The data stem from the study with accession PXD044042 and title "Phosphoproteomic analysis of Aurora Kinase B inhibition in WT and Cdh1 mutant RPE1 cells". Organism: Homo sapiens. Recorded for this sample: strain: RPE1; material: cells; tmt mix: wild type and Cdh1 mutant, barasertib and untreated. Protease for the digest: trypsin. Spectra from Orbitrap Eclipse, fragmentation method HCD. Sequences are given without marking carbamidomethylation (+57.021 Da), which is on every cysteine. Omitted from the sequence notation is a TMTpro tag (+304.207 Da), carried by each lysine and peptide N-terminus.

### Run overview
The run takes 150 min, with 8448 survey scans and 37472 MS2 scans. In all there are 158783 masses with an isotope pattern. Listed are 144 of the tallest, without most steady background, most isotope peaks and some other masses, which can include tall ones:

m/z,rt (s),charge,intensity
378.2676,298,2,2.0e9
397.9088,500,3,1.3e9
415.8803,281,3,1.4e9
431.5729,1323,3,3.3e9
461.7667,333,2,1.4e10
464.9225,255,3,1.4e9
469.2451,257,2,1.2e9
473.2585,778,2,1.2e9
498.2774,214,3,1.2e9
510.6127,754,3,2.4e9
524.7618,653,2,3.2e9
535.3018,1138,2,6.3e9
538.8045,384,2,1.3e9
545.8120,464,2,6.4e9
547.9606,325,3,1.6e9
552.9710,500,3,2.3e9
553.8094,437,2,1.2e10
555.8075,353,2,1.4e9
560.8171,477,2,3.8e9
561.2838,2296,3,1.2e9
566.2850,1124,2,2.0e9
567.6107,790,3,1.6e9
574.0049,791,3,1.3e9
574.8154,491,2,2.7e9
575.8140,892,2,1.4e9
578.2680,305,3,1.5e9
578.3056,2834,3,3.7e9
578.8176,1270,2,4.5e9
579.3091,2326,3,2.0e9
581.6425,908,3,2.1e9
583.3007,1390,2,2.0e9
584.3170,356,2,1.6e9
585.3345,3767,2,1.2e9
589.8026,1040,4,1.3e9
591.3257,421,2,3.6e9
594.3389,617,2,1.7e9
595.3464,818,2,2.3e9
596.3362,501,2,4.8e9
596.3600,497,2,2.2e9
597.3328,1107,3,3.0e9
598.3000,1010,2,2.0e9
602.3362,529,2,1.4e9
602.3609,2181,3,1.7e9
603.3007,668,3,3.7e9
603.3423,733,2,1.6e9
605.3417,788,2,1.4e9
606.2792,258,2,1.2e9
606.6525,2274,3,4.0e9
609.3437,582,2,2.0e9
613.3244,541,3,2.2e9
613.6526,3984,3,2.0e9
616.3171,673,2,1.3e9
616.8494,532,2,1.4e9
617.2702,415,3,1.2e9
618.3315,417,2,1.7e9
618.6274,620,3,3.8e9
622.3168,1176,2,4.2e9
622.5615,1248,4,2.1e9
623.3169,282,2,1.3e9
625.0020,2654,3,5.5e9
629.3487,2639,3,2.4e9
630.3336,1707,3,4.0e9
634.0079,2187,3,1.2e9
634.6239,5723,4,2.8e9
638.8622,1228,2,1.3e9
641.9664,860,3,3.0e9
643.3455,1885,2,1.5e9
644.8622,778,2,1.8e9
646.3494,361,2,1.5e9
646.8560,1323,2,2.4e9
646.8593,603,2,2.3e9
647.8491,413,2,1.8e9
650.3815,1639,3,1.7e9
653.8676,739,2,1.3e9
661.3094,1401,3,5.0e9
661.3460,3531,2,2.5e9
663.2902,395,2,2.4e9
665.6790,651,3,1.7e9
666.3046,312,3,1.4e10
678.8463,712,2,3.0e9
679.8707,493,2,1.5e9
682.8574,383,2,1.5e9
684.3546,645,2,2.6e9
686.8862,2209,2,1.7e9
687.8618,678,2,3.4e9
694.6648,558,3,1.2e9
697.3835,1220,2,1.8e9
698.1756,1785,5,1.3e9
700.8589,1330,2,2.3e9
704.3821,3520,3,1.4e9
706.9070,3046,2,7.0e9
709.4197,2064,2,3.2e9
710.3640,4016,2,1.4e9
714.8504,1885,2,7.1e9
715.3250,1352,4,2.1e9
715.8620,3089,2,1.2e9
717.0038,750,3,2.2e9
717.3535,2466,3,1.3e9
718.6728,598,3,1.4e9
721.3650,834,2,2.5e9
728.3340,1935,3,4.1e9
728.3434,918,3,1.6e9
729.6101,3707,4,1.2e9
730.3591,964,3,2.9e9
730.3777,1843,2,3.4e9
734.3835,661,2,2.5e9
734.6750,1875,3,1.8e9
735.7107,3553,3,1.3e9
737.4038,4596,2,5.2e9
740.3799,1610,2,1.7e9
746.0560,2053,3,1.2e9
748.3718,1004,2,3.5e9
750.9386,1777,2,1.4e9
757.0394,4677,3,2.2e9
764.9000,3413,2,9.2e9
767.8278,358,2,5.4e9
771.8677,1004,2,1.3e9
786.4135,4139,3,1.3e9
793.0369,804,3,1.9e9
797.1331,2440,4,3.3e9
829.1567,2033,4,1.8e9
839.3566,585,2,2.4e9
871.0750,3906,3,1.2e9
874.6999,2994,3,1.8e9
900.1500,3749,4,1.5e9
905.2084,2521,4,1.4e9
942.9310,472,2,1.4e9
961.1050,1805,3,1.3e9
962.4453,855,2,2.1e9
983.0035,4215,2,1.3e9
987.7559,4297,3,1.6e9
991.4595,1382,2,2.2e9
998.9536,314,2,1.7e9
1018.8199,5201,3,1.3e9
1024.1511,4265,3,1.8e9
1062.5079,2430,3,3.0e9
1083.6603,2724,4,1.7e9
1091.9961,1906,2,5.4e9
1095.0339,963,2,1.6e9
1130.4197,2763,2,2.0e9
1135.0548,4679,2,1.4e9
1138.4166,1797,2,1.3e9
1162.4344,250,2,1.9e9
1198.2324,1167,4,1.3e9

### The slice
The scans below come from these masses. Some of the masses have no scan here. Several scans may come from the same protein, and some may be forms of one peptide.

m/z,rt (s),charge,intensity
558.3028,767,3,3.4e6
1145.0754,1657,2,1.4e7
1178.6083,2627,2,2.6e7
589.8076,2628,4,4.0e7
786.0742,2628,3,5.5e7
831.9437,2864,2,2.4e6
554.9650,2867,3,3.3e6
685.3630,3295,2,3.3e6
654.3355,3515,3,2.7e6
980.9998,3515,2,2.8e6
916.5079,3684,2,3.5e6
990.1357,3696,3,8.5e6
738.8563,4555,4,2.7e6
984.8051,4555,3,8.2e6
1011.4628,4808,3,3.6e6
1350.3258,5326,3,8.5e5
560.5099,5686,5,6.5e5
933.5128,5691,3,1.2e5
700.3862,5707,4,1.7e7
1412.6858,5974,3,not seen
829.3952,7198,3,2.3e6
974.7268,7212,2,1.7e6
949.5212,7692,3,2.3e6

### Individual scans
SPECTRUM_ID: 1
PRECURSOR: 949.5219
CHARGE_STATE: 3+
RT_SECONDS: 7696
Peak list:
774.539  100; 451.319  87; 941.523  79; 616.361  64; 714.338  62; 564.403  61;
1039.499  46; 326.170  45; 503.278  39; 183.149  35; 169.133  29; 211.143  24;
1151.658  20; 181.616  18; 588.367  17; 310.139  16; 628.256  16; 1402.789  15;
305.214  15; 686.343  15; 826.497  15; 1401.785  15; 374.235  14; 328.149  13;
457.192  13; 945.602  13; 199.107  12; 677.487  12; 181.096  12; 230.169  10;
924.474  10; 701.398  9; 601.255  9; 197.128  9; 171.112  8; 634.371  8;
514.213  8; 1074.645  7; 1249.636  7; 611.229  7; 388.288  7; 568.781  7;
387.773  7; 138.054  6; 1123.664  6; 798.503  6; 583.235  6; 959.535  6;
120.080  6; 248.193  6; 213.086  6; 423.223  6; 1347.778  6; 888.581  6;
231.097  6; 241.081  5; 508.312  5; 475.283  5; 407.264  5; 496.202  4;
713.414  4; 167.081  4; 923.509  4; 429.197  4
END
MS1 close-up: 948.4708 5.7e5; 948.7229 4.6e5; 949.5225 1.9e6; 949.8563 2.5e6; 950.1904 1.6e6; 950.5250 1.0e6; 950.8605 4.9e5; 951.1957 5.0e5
Fragment ions: int PV-CO 169.133, int PT-CO 171.112, int PT-H2O 181.096, int LP-CO 183.149, int PV 197.128, int PT 199.107, int LP 211.143, int DP 213.086, int TE 231.097, intact tag 305.214, int PTE-H2O 310.139, int PLD 326.170, int PTE 328.149, y4++ 387.773, int PLPV 407.264, int PLDP 423.223, y1 451.319, int PTEE 457.192, b2-H3PO4 503.278, int PTEEG 514.213, y2 564.403, b2 601.255, b3-H3PO4 616.361, int PTEEGN 628.256, y3 677.487, a3 686.343, y10++ 701.398, b4-H3PO4 713.414, b3 714.338, y4 774.539, b5-H3PO4 826.497, y5 888.581, b5 924.474, b6-H3PO4 941.523, y6 945.602, b6 1039.499, y7 1074.645, b8-H3PO4 1151.658, b8 1249.636, b10-H3PO4 1347.778, y10 1401.785, y10 13C 1402.789
Proposed sequence: S(+79.97)ELPLDPLPVPTEEGNPLLK
ID confidence: 99%

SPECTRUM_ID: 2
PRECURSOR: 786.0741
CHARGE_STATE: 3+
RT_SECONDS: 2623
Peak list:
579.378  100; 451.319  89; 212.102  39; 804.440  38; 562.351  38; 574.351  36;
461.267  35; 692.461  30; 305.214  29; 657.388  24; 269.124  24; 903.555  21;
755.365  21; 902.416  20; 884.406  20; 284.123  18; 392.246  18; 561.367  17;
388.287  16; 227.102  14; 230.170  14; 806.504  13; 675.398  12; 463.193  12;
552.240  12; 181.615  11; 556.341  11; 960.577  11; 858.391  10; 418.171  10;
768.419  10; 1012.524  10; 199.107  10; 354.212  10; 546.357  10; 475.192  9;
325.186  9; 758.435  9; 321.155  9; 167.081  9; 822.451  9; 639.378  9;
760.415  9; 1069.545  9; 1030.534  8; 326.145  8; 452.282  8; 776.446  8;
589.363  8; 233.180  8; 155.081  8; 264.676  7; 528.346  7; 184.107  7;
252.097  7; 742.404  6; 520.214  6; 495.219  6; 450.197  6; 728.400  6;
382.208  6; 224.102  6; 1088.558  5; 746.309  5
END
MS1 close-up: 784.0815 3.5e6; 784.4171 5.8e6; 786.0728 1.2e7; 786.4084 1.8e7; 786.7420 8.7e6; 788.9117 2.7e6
Fragment ions: int GP 155.081, int PN-CO 184.107, int EP-CO 199.107, int PN 212.102, int EP 227.102, int GPN 269.124, int PEG 284.123, intact tag 305.214, int PNI 325.186, int GPNG 326.145, int GPNI 382.208, b1 392.246, y1 451.319, y5++ 452.282, b2-H3PO4 461.267, int PEGPN 495.219, int PEGPNG 552.240, y2-H2O 561.367, y2-NH3 562.351, b3-H3PO4 574.351, y2 579.378, b4-H3PO4 675.398, y3 692.461, b4-H2O 755.365, b5-H3PO4 804.440, y4 806.504, b5-H2O 884.406, b5 902.416, y5 903.555, y6 960.577, b7-H3PO4 1030.534
Proposed sequence: SS(+79.97)ITEPEGPNGPNIQK
ID confidence: 98%

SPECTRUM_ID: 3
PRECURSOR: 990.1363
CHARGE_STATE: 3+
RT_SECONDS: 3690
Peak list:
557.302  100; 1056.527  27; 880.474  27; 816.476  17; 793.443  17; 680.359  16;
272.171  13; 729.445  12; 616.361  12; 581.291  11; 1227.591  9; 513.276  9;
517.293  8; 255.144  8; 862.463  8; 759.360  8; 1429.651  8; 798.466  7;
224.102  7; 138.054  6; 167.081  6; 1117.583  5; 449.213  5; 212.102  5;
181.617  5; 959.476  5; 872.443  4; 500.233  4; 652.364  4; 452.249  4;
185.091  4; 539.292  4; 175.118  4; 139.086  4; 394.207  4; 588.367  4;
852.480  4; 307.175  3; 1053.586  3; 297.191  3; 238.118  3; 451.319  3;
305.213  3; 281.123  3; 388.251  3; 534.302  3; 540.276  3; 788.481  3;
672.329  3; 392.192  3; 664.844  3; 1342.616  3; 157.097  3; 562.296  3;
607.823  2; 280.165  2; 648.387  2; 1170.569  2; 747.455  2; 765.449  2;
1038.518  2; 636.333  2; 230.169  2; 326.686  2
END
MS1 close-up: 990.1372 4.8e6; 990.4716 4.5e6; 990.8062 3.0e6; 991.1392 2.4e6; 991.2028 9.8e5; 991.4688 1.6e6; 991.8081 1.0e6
Fragment ions: int SP-CO 157.097, int SP-H2O 167.081, y1 175.118, int SP 185.091, int NP 212.102, y2-NH3 255.144, y2 272.171, intact tag 305.213, b1 452.249, int PSLSD 500.233, b2-CH4SO 517.293, y5-H2O 539.292, y5-NH3 540.276, y5 557.302, b2 581.291, b3-CH4SO 616.361, a3 652.364, y6 672.329, b3 680.359, b4-CH4SO 729.445, y7 759.360, a4 765.449, b4 793.443, b5-CH4SO 816.476, a5 852.480, b5-H2O 862.463, y8 872.443, b5 880.474, y9 959.476, y10-H2O 1038.518, y10 1056.527, b8-H3PO4 1117.583, y11 1170.569, y12 1227.591, y13 1342.616, y14 1429.651
Proposed sequence: M(+15.99)EVLSPAS(+79.97)PGGLSDGNPSLSDPSTPR
ID confidence: 95%

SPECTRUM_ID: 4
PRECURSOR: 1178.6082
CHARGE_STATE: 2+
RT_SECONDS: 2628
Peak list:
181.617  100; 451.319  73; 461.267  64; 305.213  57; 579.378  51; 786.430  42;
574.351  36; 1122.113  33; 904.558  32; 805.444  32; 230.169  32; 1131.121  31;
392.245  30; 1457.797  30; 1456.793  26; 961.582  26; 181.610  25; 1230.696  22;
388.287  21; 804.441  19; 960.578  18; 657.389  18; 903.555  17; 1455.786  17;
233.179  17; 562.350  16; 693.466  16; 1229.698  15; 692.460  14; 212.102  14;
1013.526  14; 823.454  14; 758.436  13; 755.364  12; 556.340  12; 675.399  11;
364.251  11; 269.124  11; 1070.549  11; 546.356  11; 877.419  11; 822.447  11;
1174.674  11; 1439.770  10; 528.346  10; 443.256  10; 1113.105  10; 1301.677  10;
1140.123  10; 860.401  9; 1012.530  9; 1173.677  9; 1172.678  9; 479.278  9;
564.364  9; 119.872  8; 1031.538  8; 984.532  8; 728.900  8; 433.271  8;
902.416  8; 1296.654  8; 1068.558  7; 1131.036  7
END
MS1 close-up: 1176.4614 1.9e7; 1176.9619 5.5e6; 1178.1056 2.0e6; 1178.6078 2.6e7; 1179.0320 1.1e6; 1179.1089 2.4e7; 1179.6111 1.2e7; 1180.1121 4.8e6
The same neutral mass as scan 2, in a different charge state and at about the same time. Shared peaks include scan 2's b1, b5, y1, y2, y3, y5 and y6.
Fragment ions: int GPN 269.124, intact tag 305.213, a1 364.251, b1 392.245, y1 451.319, b2-H3PO4 461.267, y2-NH3 562.350, b3-H3PO4 574.351, y2 579.378, b4-H3PO4 675.399, y3 692.460, b4-H2O 755.364, b5-H3PO4 804.441, b5 902.416, y5 903.555, y6 960.578
Proposed sequence: SS(+79.97)ITEPEGPNGPNIQK
ID confidence: 85%
Close rivals: SSIT(+79.97)EPEGPNGPNIQK (prob. 15%)
The doubt is over which residue is modified.

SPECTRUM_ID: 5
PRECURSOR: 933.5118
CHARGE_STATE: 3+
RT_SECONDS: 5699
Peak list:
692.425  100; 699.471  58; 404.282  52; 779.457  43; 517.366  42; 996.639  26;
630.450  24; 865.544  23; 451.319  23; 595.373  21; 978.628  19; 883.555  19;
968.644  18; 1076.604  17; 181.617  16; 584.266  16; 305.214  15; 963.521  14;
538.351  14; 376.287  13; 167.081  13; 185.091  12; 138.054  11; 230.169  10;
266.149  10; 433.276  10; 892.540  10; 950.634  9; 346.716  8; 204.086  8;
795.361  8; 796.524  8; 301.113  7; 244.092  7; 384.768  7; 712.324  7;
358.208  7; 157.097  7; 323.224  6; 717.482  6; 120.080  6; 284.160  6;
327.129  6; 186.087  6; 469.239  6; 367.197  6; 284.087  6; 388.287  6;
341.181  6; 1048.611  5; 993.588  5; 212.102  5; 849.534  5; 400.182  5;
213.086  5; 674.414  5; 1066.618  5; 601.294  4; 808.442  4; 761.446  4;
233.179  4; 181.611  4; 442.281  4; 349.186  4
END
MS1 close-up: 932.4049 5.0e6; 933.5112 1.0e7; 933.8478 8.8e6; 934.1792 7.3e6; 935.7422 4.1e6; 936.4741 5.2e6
Fragment ions: int VG 157.097, int PS-H2O 167.081, int PS 185.091, int GQ 186.087, int QD 244.092, int PSV-H2O 266.149, int PSV 284.160, int GQD 301.113, intact tag 305.214, int PSVG 341.181, y4++ 346.716, a1 376.287, int VGQD 400.182, b1 404.282, y1 451.319, int PSVGQ 469.239, b2 517.366, y2 538.351, int PSVGQD 584.266, y3 595.373, b3 630.450, y4-H2O 674.414, y4 692.425, b4-H3PO4 699.471, y5-H2O 761.446, y5 779.457, b5-H3PO4 796.524, b6-H3PO4 883.555, y6 892.540, b6-H2O 963.521, y7 993.588, b7-H3PO4 996.639, b7-H2O 1076.604
Proposed sequence: VLLS(+79.97)PSIPSVGQDQTLSPGSK
ID confidence: 95%

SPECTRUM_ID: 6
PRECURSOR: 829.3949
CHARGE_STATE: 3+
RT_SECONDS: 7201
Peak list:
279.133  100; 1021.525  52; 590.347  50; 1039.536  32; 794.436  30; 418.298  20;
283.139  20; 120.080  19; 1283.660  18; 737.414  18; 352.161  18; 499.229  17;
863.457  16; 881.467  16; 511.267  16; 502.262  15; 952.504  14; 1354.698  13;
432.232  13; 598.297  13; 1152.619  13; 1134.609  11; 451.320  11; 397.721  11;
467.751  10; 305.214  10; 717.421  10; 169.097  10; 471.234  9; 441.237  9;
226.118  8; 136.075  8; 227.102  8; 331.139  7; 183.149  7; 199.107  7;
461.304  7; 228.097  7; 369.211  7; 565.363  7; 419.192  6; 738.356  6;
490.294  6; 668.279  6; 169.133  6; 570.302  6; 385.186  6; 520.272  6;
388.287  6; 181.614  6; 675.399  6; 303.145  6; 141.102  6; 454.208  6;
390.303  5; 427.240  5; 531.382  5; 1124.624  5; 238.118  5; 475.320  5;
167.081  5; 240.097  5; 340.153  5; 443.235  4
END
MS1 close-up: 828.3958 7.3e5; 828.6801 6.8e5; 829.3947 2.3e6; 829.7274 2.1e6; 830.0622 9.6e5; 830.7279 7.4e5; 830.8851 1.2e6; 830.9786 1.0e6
Fragment ions: imm F 120.080, imm Y 136.075, int AP-CO 141.102, int AP 169.097, y2 279.133, int PAN 283.139, intact tag 305.214, a1 390.303, b1 418.298, y4-H3PO4 419.192, b2 475.320, b3 590.347, b4 737.414, b5 794.436, b6-H2O 863.457, b6 881.467, b7 952.504, b8-H2O 1021.525, b8 1039.536, a9 1124.624, b9-H2O 1134.609, b9 1152.619, b10 1283.660, b11 1354.698
Proposed sequence: LGDFGSASIMAPANSFVGT(+79.97)PY
ID confidence: 65%
Close rivals: LGDFGSASIMAPANS(+79.97)FVGTPY (prob. 35%)
The doubt is over which residue is modified.

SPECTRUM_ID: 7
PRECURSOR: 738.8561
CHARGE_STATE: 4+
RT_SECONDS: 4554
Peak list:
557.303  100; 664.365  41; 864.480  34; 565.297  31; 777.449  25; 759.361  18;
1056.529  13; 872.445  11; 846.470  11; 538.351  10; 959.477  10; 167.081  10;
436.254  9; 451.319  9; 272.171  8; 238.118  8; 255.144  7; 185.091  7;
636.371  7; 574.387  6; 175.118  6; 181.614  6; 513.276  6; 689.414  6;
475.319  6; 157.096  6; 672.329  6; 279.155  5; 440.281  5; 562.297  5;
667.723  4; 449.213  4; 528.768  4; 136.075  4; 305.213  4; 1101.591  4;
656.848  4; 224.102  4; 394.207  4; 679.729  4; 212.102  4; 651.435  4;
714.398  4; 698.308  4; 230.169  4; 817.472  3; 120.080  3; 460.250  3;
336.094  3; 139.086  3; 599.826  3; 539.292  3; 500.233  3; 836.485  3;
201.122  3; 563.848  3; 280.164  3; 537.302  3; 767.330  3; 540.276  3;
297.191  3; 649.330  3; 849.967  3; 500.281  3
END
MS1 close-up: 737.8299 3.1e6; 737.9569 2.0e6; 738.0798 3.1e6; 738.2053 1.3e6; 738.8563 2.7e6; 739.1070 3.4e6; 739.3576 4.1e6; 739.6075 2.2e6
Compared with scan 3, the neutral mass is about 15.99 Da lighter. Recurring here: that scan's y1, y2, y5, y6, y7, y8, y9 and y10. Moved by the same mass: scan 3's b1 to 436.254, b2 to 565.297, b3 to 664.365, b4 to 777.449, b5 to 864.480.
Fragment ions: int SP-CO 157.096, int SP-H2O 167.081, y1 175.118, int SP 185.091, int LS 201.122, int NP 212.102, y2-NH3 255.144, y2 272.171, y5++ 279.155, intact tag 305.213, int PAS(+79.97) 336.094, b1 436.254, y4 460.250, int PSLSD 500.233, y10++ 528.768, a2 537.302, y5-H2O 539.292, y5-NH3 540.276, y5 557.303, b2 565.297, a3 636.371, b3 664.365, y6 672.329, y7 759.361, b4 777.449, a5 836.485, b5-H2O 846.470, b5 864.480, y8 872.445, y9 959.477, y10 1056.529, b8-H3PO4 1101.591
Proposed sequence: MEVLSPAS(+79.97)PGGLSDGNPSLSDPSTPR
ID confidence: 95%

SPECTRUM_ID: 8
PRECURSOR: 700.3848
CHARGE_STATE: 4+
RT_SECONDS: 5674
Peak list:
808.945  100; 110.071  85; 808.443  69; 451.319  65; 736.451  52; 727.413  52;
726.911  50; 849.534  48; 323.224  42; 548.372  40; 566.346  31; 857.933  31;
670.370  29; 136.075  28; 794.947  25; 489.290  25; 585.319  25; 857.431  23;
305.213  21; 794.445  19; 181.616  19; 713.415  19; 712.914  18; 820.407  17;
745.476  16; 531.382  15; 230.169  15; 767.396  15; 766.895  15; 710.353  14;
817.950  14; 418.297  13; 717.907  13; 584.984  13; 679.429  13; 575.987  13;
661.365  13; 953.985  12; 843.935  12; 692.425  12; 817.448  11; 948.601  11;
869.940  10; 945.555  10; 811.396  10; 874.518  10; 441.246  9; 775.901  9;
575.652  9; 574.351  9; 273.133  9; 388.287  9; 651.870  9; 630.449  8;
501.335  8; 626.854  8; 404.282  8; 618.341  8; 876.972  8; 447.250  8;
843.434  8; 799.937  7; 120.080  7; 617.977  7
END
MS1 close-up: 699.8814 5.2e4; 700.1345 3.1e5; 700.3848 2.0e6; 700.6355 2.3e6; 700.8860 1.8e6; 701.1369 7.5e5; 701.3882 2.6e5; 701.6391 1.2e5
The same neutral mass as scan 5, at another charge and at about the same time. Recurring here: that scan's b1, b3, y1 and y4.
Fragment ions: intact tag 305.213, b1 404.282, y1 451.319, b3 630.449, y4 692.425, y6-H2O 874.518
Proposed sequence: VLLS(+79.97)PSIPSVGQDQTLSPGSK
ID confidence: 55%
Close rivals: something unlisted (prob. 45%)

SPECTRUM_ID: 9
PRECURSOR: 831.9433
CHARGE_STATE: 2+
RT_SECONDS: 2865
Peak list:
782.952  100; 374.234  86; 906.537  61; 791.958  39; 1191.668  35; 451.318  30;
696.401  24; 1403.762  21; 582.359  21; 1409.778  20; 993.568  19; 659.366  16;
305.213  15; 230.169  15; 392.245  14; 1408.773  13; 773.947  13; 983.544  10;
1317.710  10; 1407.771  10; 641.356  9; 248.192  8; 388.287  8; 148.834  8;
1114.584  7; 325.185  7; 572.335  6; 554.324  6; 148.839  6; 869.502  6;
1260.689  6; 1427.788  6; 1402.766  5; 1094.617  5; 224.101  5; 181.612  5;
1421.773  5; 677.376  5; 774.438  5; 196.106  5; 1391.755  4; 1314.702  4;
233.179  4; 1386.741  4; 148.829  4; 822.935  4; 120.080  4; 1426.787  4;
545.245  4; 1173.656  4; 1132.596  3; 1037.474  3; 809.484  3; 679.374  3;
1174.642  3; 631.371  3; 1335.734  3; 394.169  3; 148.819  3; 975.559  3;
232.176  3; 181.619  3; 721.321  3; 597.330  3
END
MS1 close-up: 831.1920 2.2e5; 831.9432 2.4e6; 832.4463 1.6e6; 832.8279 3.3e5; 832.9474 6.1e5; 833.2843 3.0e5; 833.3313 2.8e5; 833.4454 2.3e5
Fragment ions: intact tag 305.213, int PLN 325.185, y1 451.318, b3-H3PO4 572.335, y2 582.359, b4-H3PO4 659.366, y3-NH3 679.374, y3 696.401, p-H3PO4++ 782.952, y4 809.484, p-H2O++ 822.935, b6-H3PO4 869.502, y5 906.537, y6-H2O 975.559, b7-H3PO4 983.544, y6 993.568, y7 1094.617, b8-H3PO4 1114.584, y8-H2O 1173.656, y8-NH3 1174.642, y8 1191.668
Proposed sequence: S(+79.97)PTSPLNMK
ID confidence: 99%

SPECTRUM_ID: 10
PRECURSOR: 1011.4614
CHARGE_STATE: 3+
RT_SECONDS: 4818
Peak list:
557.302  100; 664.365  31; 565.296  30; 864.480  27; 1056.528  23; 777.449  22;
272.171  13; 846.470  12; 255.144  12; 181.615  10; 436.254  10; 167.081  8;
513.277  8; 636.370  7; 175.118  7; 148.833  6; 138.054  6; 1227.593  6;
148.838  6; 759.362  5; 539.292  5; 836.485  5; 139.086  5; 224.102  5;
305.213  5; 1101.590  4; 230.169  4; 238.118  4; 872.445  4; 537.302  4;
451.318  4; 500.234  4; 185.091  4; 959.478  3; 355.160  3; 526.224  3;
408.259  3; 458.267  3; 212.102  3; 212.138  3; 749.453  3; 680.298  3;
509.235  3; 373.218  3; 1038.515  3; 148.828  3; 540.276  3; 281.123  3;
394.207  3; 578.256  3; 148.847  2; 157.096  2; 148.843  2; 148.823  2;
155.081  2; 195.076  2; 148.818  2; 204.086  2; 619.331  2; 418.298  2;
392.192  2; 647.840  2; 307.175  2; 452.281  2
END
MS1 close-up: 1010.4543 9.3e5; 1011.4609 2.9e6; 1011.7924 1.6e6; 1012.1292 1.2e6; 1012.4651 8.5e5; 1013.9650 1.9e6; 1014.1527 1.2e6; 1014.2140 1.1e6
Compared with scan 7, the neutral mass is about 79.97 Da heavier. Shared peaks include that scan's b5, y1, y2, y5, y7, y8, y9 and y10.
Fragment ions: int PG 155.081, int SP-CO 157.096, int SP-H2O 167.081, y1 175.118, int SP 185.091, int NP 212.102, y2-NH3 255.144, y2 272.171, intact tag 305.213, y3 373.218, a1 408.259, b1 436.254, int PSLSD 500.234, a2 537.302, y5-H2O 539.292, y5-NH3 540.276, y5 557.302, b2 565.296, a3 636.370, b3 664.365, a4 749.453, y7 759.362, b4 777.449, a5 836.485, b5-H2O 846.470, b5 864.480, y8 872.445, y9 959.478, y10-H2O 1038.515, y10 1056.528, b8-H3PO4 1101.590, y12 1227.593
Proposed sequence: MEVLSPAS(+79.97)PGGLS(+79.97)DGNPSLSDPSTPR
ID confidence: 95%

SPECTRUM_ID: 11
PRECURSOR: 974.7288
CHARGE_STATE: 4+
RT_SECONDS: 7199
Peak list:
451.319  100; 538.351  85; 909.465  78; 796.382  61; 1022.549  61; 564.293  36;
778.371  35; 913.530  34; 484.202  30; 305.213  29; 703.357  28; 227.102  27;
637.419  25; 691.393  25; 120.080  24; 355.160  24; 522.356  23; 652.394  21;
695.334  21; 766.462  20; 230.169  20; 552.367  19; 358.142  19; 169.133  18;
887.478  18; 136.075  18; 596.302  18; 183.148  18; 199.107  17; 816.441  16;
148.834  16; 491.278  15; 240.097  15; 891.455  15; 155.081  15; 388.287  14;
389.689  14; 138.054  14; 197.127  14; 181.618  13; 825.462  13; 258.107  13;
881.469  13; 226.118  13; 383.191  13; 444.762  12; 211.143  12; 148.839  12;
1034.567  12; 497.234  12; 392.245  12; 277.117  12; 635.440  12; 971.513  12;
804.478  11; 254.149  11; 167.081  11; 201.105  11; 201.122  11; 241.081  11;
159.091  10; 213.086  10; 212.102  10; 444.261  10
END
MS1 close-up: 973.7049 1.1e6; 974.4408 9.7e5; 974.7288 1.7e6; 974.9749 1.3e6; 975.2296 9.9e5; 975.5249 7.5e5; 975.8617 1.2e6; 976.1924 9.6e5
Fragment ions: imm F 120.080, intact tag 305.213, y1 451.319, b2 491.278, y2 552.367, b4 703.357, b5 816.441, y5 825.462, b6 887.478
Proposed sequence: GEPDLASGSDVNGSTESFEMVIEEATIDSATK picked at isotope +1
ID confidence: 30%
Close rivals: GEPDLASGSDVN(+0.98)GSTESFEMVIEEATIDSATK (prob. 30%); something unlisted (prob. 40%)
The 1 Da shift has two readings: isotope or deamidation.

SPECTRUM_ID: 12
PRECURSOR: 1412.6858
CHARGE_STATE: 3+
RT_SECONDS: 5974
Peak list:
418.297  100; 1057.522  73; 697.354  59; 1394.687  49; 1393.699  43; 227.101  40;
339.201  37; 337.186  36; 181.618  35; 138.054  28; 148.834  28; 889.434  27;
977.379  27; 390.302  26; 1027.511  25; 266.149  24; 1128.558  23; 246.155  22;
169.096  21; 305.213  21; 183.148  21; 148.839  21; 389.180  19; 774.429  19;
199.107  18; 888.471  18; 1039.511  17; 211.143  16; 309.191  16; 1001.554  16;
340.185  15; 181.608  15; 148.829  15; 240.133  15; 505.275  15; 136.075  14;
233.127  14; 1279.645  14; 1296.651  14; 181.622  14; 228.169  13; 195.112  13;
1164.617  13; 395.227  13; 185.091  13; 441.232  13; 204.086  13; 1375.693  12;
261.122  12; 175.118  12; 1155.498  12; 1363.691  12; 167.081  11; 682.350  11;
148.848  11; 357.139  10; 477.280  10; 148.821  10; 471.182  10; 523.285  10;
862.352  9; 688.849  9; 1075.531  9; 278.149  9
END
Fragment ions: imm Y 136.075, int PS-H2O 167.081, int PA 169.096, y1 175.118, int PL-CO 183.148, int PS 185.091, int PP 195.112, int TP 199.107, int PL 211.143, int PE 227.101, int PY-CO 233.127, int PAA 240.133, y2 246.155, int PY 261.122, int PPA 266.149, intact tag 305.213, int PPAA 337.186, int PLQ 339.201, int PEI 340.185, int PGSD 357.139, int PYQ 389.180, a1 390.302, int PSPL 395.227, b1 418.297, int PEIT 441.232, int PGSDN 471.182, int PPAAPA 505.275, int PSPLQ 523.285, y15-H3PO4++ 697.354, b5 774.429, b6 888.471, y9-H3PO4 889.434, b7 1001.554, y11-H3PO4 1057.522, y12-H3PO4 1128.558, y11 1155.498, b8 1164.617, b9 1279.645, y14-H3PO4 1296.651, y15-H3PO4 1393.699
Proposed sequence: LPGSDNLYDDPYQPEITPSPLQPPAAPAPTS(+79.97)TTSSAR
ID confidence: 25%
Close rivals: LPGSDNLYDDPYQPEITPSPLQPPAAPAPTSTTSS(+79.97)AR (prob. 20%); LPGSDNLYDDPYQPEITPSPLQPPAAPAPTST(+79.97)TSSAR (prob. 10%); LPGSDNLYDDPYQPEITPSPLQPPAAPAPT(+79.97)STTSSAR (prob. 10%); something unlisted (prob. 35%)
The doubt is over which residue is modified.

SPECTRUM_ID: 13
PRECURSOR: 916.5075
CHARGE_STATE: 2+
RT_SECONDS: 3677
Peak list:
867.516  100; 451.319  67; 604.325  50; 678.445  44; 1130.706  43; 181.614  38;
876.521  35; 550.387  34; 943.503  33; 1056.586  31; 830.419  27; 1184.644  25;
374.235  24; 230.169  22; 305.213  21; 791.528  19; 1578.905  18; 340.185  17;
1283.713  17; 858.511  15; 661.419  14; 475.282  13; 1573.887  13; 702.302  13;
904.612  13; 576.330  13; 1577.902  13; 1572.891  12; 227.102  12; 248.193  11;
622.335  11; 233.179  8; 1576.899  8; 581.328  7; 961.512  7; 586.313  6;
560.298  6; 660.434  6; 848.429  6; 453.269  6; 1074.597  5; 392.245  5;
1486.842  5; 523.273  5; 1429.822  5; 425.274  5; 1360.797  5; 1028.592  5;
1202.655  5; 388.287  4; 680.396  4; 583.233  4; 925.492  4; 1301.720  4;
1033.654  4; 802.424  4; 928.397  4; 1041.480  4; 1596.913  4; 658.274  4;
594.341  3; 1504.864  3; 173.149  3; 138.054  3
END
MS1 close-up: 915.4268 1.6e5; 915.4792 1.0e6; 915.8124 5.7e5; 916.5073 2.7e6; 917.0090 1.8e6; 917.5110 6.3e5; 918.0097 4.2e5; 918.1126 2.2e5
Fragment ions: int EP 227.102, intact tag 305.213, int PEL 340.185, y1 451.319, int PELI 453.269, b2-H3PO4 475.282, y2 550.387, int PELIQ 581.328, b3-H3PO4 604.325, y3-H2O 660.434, y3-NH3 661.419, y3 678.445, int PELIQV 680.396, b3 702.302, y4 791.528, b5-H3PO4 830.419, p-H3PO4++ 867.516, y5 904.612, b5 928.397, b6-H3PO4 943.503, y6 1033.654, b6 1041.480, b7-H3PO4 1056.586, y7 1130.706, b8-H3PO4 1184.644, b9-H3PO4 1283.713, y9 1360.797
Proposed sequence: S(+79.97)TEPELIQVK
ID confidence: 75%
Close rivals: ST(+79.97)EPELIQVK (prob. 25%)
The doubt is over which residue is modified.

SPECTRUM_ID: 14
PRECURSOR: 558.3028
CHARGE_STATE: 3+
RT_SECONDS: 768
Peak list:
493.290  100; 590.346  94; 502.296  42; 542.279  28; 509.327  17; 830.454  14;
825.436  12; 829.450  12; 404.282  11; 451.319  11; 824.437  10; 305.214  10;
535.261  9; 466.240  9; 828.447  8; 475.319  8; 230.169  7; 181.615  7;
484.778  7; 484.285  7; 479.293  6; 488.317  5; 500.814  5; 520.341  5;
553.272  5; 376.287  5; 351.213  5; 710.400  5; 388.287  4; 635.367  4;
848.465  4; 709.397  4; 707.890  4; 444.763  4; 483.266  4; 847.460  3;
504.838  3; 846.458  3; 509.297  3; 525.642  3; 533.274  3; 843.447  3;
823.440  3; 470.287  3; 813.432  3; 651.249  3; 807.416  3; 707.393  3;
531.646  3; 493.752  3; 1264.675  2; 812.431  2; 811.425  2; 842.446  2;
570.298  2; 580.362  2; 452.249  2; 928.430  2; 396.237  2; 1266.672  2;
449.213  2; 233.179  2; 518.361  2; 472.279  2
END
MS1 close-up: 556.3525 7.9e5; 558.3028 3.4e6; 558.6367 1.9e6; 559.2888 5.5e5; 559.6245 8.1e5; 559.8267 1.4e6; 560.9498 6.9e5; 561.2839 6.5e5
Fragment ions: intact tag 305.214, int PPR 351.213, a1 376.287, y4-H3PO4++ 396.237, b1 404.282, y5-H3PO4++ 444.763, y1 451.319, int DPPR 466.240, b2 475.319, y6-H3PO4++ 493.290, y5++ 493.752, y2-H3PO4 520.341, p-H3PO4+++ 525.642, y6-H2O++ 533.274, y6++ 542.279, b3 590.346, y3-H3PO4 635.367
Proposed sequence: VADPPRDS(+79.97)K
ID confidence: 99%

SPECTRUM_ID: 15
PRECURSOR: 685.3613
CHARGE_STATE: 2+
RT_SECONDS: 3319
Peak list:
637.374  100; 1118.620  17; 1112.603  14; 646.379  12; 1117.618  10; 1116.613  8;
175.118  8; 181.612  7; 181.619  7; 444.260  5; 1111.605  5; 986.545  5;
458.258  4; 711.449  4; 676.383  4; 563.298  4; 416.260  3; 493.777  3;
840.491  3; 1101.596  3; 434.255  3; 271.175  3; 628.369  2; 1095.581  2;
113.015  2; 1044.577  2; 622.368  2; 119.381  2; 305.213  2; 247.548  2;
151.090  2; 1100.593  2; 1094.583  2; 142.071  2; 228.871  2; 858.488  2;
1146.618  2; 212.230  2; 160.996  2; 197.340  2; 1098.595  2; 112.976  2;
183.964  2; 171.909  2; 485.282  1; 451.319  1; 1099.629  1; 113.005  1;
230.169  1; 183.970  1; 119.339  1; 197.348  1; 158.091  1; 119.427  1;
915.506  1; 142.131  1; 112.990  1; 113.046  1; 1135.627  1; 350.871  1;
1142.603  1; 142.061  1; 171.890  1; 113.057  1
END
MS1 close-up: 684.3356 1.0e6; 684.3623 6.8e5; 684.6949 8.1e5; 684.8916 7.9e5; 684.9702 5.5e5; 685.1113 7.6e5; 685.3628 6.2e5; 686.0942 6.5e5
Fragment ions: y1-NH3 158.091, y1 175.118, y2-NH3 271.175, intact tag 305.213, b1 434.255, b2 563.298, y5 676.383
Proposed sequence: EEMLQM(+15.99)IR
ID confidence: 35%
Close rivals: EEM(+15.99)LQMIR (prob. 10%); something unlisted (prob. 55%)
The doubt is over which residue is modified.

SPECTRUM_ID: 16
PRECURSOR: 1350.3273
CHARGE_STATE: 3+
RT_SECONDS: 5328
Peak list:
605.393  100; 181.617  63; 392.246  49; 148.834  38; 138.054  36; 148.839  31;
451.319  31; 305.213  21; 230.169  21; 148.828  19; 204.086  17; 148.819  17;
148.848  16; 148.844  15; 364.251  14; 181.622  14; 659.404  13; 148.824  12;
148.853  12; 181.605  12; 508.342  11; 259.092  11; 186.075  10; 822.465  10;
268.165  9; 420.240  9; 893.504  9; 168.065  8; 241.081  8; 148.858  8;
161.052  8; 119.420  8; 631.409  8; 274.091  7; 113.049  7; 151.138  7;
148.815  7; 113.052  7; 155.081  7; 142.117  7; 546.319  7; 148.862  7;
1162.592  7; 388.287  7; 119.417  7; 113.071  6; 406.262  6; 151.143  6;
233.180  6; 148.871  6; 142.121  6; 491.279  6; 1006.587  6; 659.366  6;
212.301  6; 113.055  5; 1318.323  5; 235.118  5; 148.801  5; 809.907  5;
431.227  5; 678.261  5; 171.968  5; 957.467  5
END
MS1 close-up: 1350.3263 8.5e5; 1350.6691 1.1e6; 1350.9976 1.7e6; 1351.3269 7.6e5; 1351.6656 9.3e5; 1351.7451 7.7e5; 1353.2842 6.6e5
Fragment ions: int PGL 268.165, intact tag 305.213, a1 364.251, b1 392.246, int PGLY 431.227, y1 451.319, y2 508.342, b3 546.319, y3 605.393, a4 631.409, b4 659.404, b5 822.465, b6 893.504, b7 1006.587
Proposed sequence: SPGLYAIGYEECIERPLS(+79.97)PHMEQSSLDPGK
ID confidence: 35%
Close rivals: SPGLYAIGY(+79.97)EECIERPLSPHMEQSSLDPGK (prob. 30%); SPGLYAIGYEECIERPLSPHMEQSS(+79.97)LDPGK (prob. 10%); SPGLYAIGYEECIERPLSPHMEQS(+79.97)SLDPGK (prob. 10%)
The doubt is over which residue is modified.

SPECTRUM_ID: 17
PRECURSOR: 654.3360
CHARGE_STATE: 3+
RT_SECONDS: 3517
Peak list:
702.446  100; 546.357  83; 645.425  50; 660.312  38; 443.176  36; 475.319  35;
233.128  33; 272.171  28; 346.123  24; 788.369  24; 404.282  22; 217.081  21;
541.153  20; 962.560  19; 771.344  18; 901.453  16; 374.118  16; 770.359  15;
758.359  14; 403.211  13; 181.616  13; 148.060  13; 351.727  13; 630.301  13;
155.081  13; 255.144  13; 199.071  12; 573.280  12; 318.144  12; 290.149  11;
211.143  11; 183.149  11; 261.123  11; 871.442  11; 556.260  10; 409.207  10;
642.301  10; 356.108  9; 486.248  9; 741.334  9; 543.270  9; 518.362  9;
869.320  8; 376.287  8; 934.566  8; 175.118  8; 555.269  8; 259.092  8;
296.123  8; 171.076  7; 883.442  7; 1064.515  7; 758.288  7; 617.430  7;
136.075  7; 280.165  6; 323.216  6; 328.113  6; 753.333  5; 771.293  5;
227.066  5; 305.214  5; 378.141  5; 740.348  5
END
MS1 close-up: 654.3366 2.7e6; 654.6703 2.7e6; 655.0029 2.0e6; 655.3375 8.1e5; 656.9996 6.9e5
Fragment ions: imm Y 136.075, int GP 155.081, y1 175.118, int PY-CO 233.128, y2-NH3 255.144, int PY 261.123, y2 272.171, intact tag 305.214, int GPY 318.144, a1 376.287, y3 403.211, b1 404.282, b2 475.319, y4-H3PO4 486.248, a3 518.362, b3 546.357, y5-H3PO4 573.280, a4 617.430, b4 645.425, y6-H3PO4 660.312, b5 702.446, y6 758.288, y14-H2O++ 770.359, y7-H3PO4 788.369, y7-NH3 869.320, y8-H3PO4 901.453, a7 934.566, b7 962.560, y9-H3PO4 1064.515
Proposed sequence: VAAVGPYIQSST(+79.97)MPR
ID confidence: 90%
Close rivals: VAAVGPYIQSS(+79.97)TMPR (prob. 10%)
The doubt is over which residue is modified.

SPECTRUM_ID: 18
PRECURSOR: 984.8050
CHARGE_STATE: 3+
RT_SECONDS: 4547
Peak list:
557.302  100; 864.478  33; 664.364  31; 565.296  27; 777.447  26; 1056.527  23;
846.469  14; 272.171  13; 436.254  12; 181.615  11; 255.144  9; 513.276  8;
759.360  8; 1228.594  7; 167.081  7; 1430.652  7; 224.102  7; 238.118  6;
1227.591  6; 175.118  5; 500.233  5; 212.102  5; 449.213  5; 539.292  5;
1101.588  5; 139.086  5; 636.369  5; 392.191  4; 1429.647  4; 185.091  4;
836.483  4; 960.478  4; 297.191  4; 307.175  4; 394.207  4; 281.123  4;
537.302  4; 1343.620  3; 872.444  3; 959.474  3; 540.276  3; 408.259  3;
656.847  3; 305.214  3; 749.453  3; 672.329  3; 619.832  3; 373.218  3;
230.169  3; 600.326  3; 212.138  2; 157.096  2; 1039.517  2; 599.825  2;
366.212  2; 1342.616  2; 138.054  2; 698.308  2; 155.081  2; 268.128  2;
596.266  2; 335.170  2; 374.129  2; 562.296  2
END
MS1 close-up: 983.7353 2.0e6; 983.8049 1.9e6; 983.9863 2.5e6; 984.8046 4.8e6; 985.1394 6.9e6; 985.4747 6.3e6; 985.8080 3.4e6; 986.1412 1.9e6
Same neutral mass as scan 7, in a different charge state and at about the same time. The peaks in common include that scan's y1, y2, y5, y6, y7, y8, y9 and y10.
Fragment ions: int PG 155.081, int SP-CO 157.096, int SP-H2O 167.081, y1 175.118, int SP 185.091, int NP 212.102, y2-NH3 255.144, y2 272.171, intact tag 305.214, y3 373.218, int SDGN 374.129, a1 408.259, b1 436.254, int PSLSD 500.233, a2 537.302, y5-H2O 539.292, y5-NH3 540.276, y5 557.302, b2 565.296, a3 636.369, b3 664.364, y6 672.329, a4 749.453, y7 759.360, b4 777.447, a5 836.483, b5-H2O 846.469, b5 864.478, y8 872.444, y9 959.474, y9 13C 960.478, y10 1056.527, b8-H3PO4 1101.588, y12 1227.591, y12 13C 1228.594, y13 1342.616, y13 13C 1343.620, y14 1429.647, y14 13C 1430.652
Proposed sequence: MEVLSPAS(+79.97)PGGLSDGNPSLSDPSTPR
ID confidence: 98%

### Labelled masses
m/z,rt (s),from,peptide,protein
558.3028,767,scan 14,VADPPRDS(+79.97)K,SLC1A5
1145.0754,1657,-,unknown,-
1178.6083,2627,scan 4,SS(+79.97)ITEPEGPNGPNIQK (site uncertain),TP53BP2
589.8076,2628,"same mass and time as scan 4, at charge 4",SS(+79.97)ITEPEGPNGPNIQK (site uncertain),TP53BP2
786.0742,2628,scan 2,SS(+79.97)ITEPEGPNGPNIQK,TP53BP2
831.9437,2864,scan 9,S(+79.97)PTSPLNMK,SMARCA1
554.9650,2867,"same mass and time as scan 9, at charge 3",S(+79.97)PTSPLNMK,SMARCA1
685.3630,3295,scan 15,EEMLQM(+15.99)IR (only a guess),"SMARCA1, if the peptide is right"
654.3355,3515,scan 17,VAAVGPYIQSST(+79.97)MPR (site uncertain),TP53BP2
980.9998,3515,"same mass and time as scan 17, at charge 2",VAAVGPYIQSST(+79.97)MPR (site uncertain),TP53BP2
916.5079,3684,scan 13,S(+79.97)TEPELIQVK (site uncertain),SLC1A5
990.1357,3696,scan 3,M(+15.99)EVLSPAS(+79.97)PGGLSDGNPSLSDPSTPR,MSANTD2
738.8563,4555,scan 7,MEVLSPAS(+79.97)PGGLSDGNPSLSDPSTPR,MSANTD2
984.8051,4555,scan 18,MEVLSPAS(+79.97)PGGLSDGNPSLSDPSTPR,MSANTD2
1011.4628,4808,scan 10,MEVLSPAS(+79.97)PGGLS(+79.97)DGNPSLSDPSTPR,MSANTD2
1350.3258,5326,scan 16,SPGLYAIGYEECIERPLS(+79.97)PHMEQSSLDPGK (site uncertain),MSANTD2
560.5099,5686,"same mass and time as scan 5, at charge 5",VLLS(+79.97)PSIPSVGQDQTLSPGSK,TP53BP2
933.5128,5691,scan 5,VLLS(+79.97)PSIPSVGQDQTLSPGSK,TP53BP2
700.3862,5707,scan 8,VLLS(+79.97)PSIPSVGQDQTLSPGSK (uncertain),"TP53BP2, if the peptide is right"
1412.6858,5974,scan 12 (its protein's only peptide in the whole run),LPGSDNLYDDPYQPEITPSPLQPPAAPAPTS(+79.97)TTSSAR (only a guess),"TAOK2, if the peptide is right (rests on one peptide)"
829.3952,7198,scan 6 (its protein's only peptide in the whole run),LGDFGSASIMAPANSFVGT(+79.97)PY (site uncertain),TAOK2 (rests on one peptide)
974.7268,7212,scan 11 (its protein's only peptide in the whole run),GEPDLASGSDVNGSTESFEMVIEEATIDSATK picked at isotope +1 (only a guess),"FAM91A1, if the peptide is right (rests on one peptide)"
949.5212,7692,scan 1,S(+79.97)ELPLDPLPVPTEEGNPLLK,SLC1A5

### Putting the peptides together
- Scans 1, 13 and 14: 3 peptides of Neutral amino acid transporter B(0) (SLC1A5, Q15758). These scans cover residues 2-10 and 493-522 of its 541 residues.
- Scans 2, 4, 5 and 17: 3 peptides of Apoptosis-stimulating of p53 protein 2 (TP53BP2, Q13625). These scans cover residues 344-358, 553-573 and 736-751 of its 1128 residues. Scan 8 may belong here too.
- Scans 3, 7, 10, 16 and 18: 2 peptides of Myb/SANT-like DNA-binding domain-containing protein 2 (MSANTD2, Q6P1R3). These scans cover residues 20-45 and 419-448 of its 559 residues.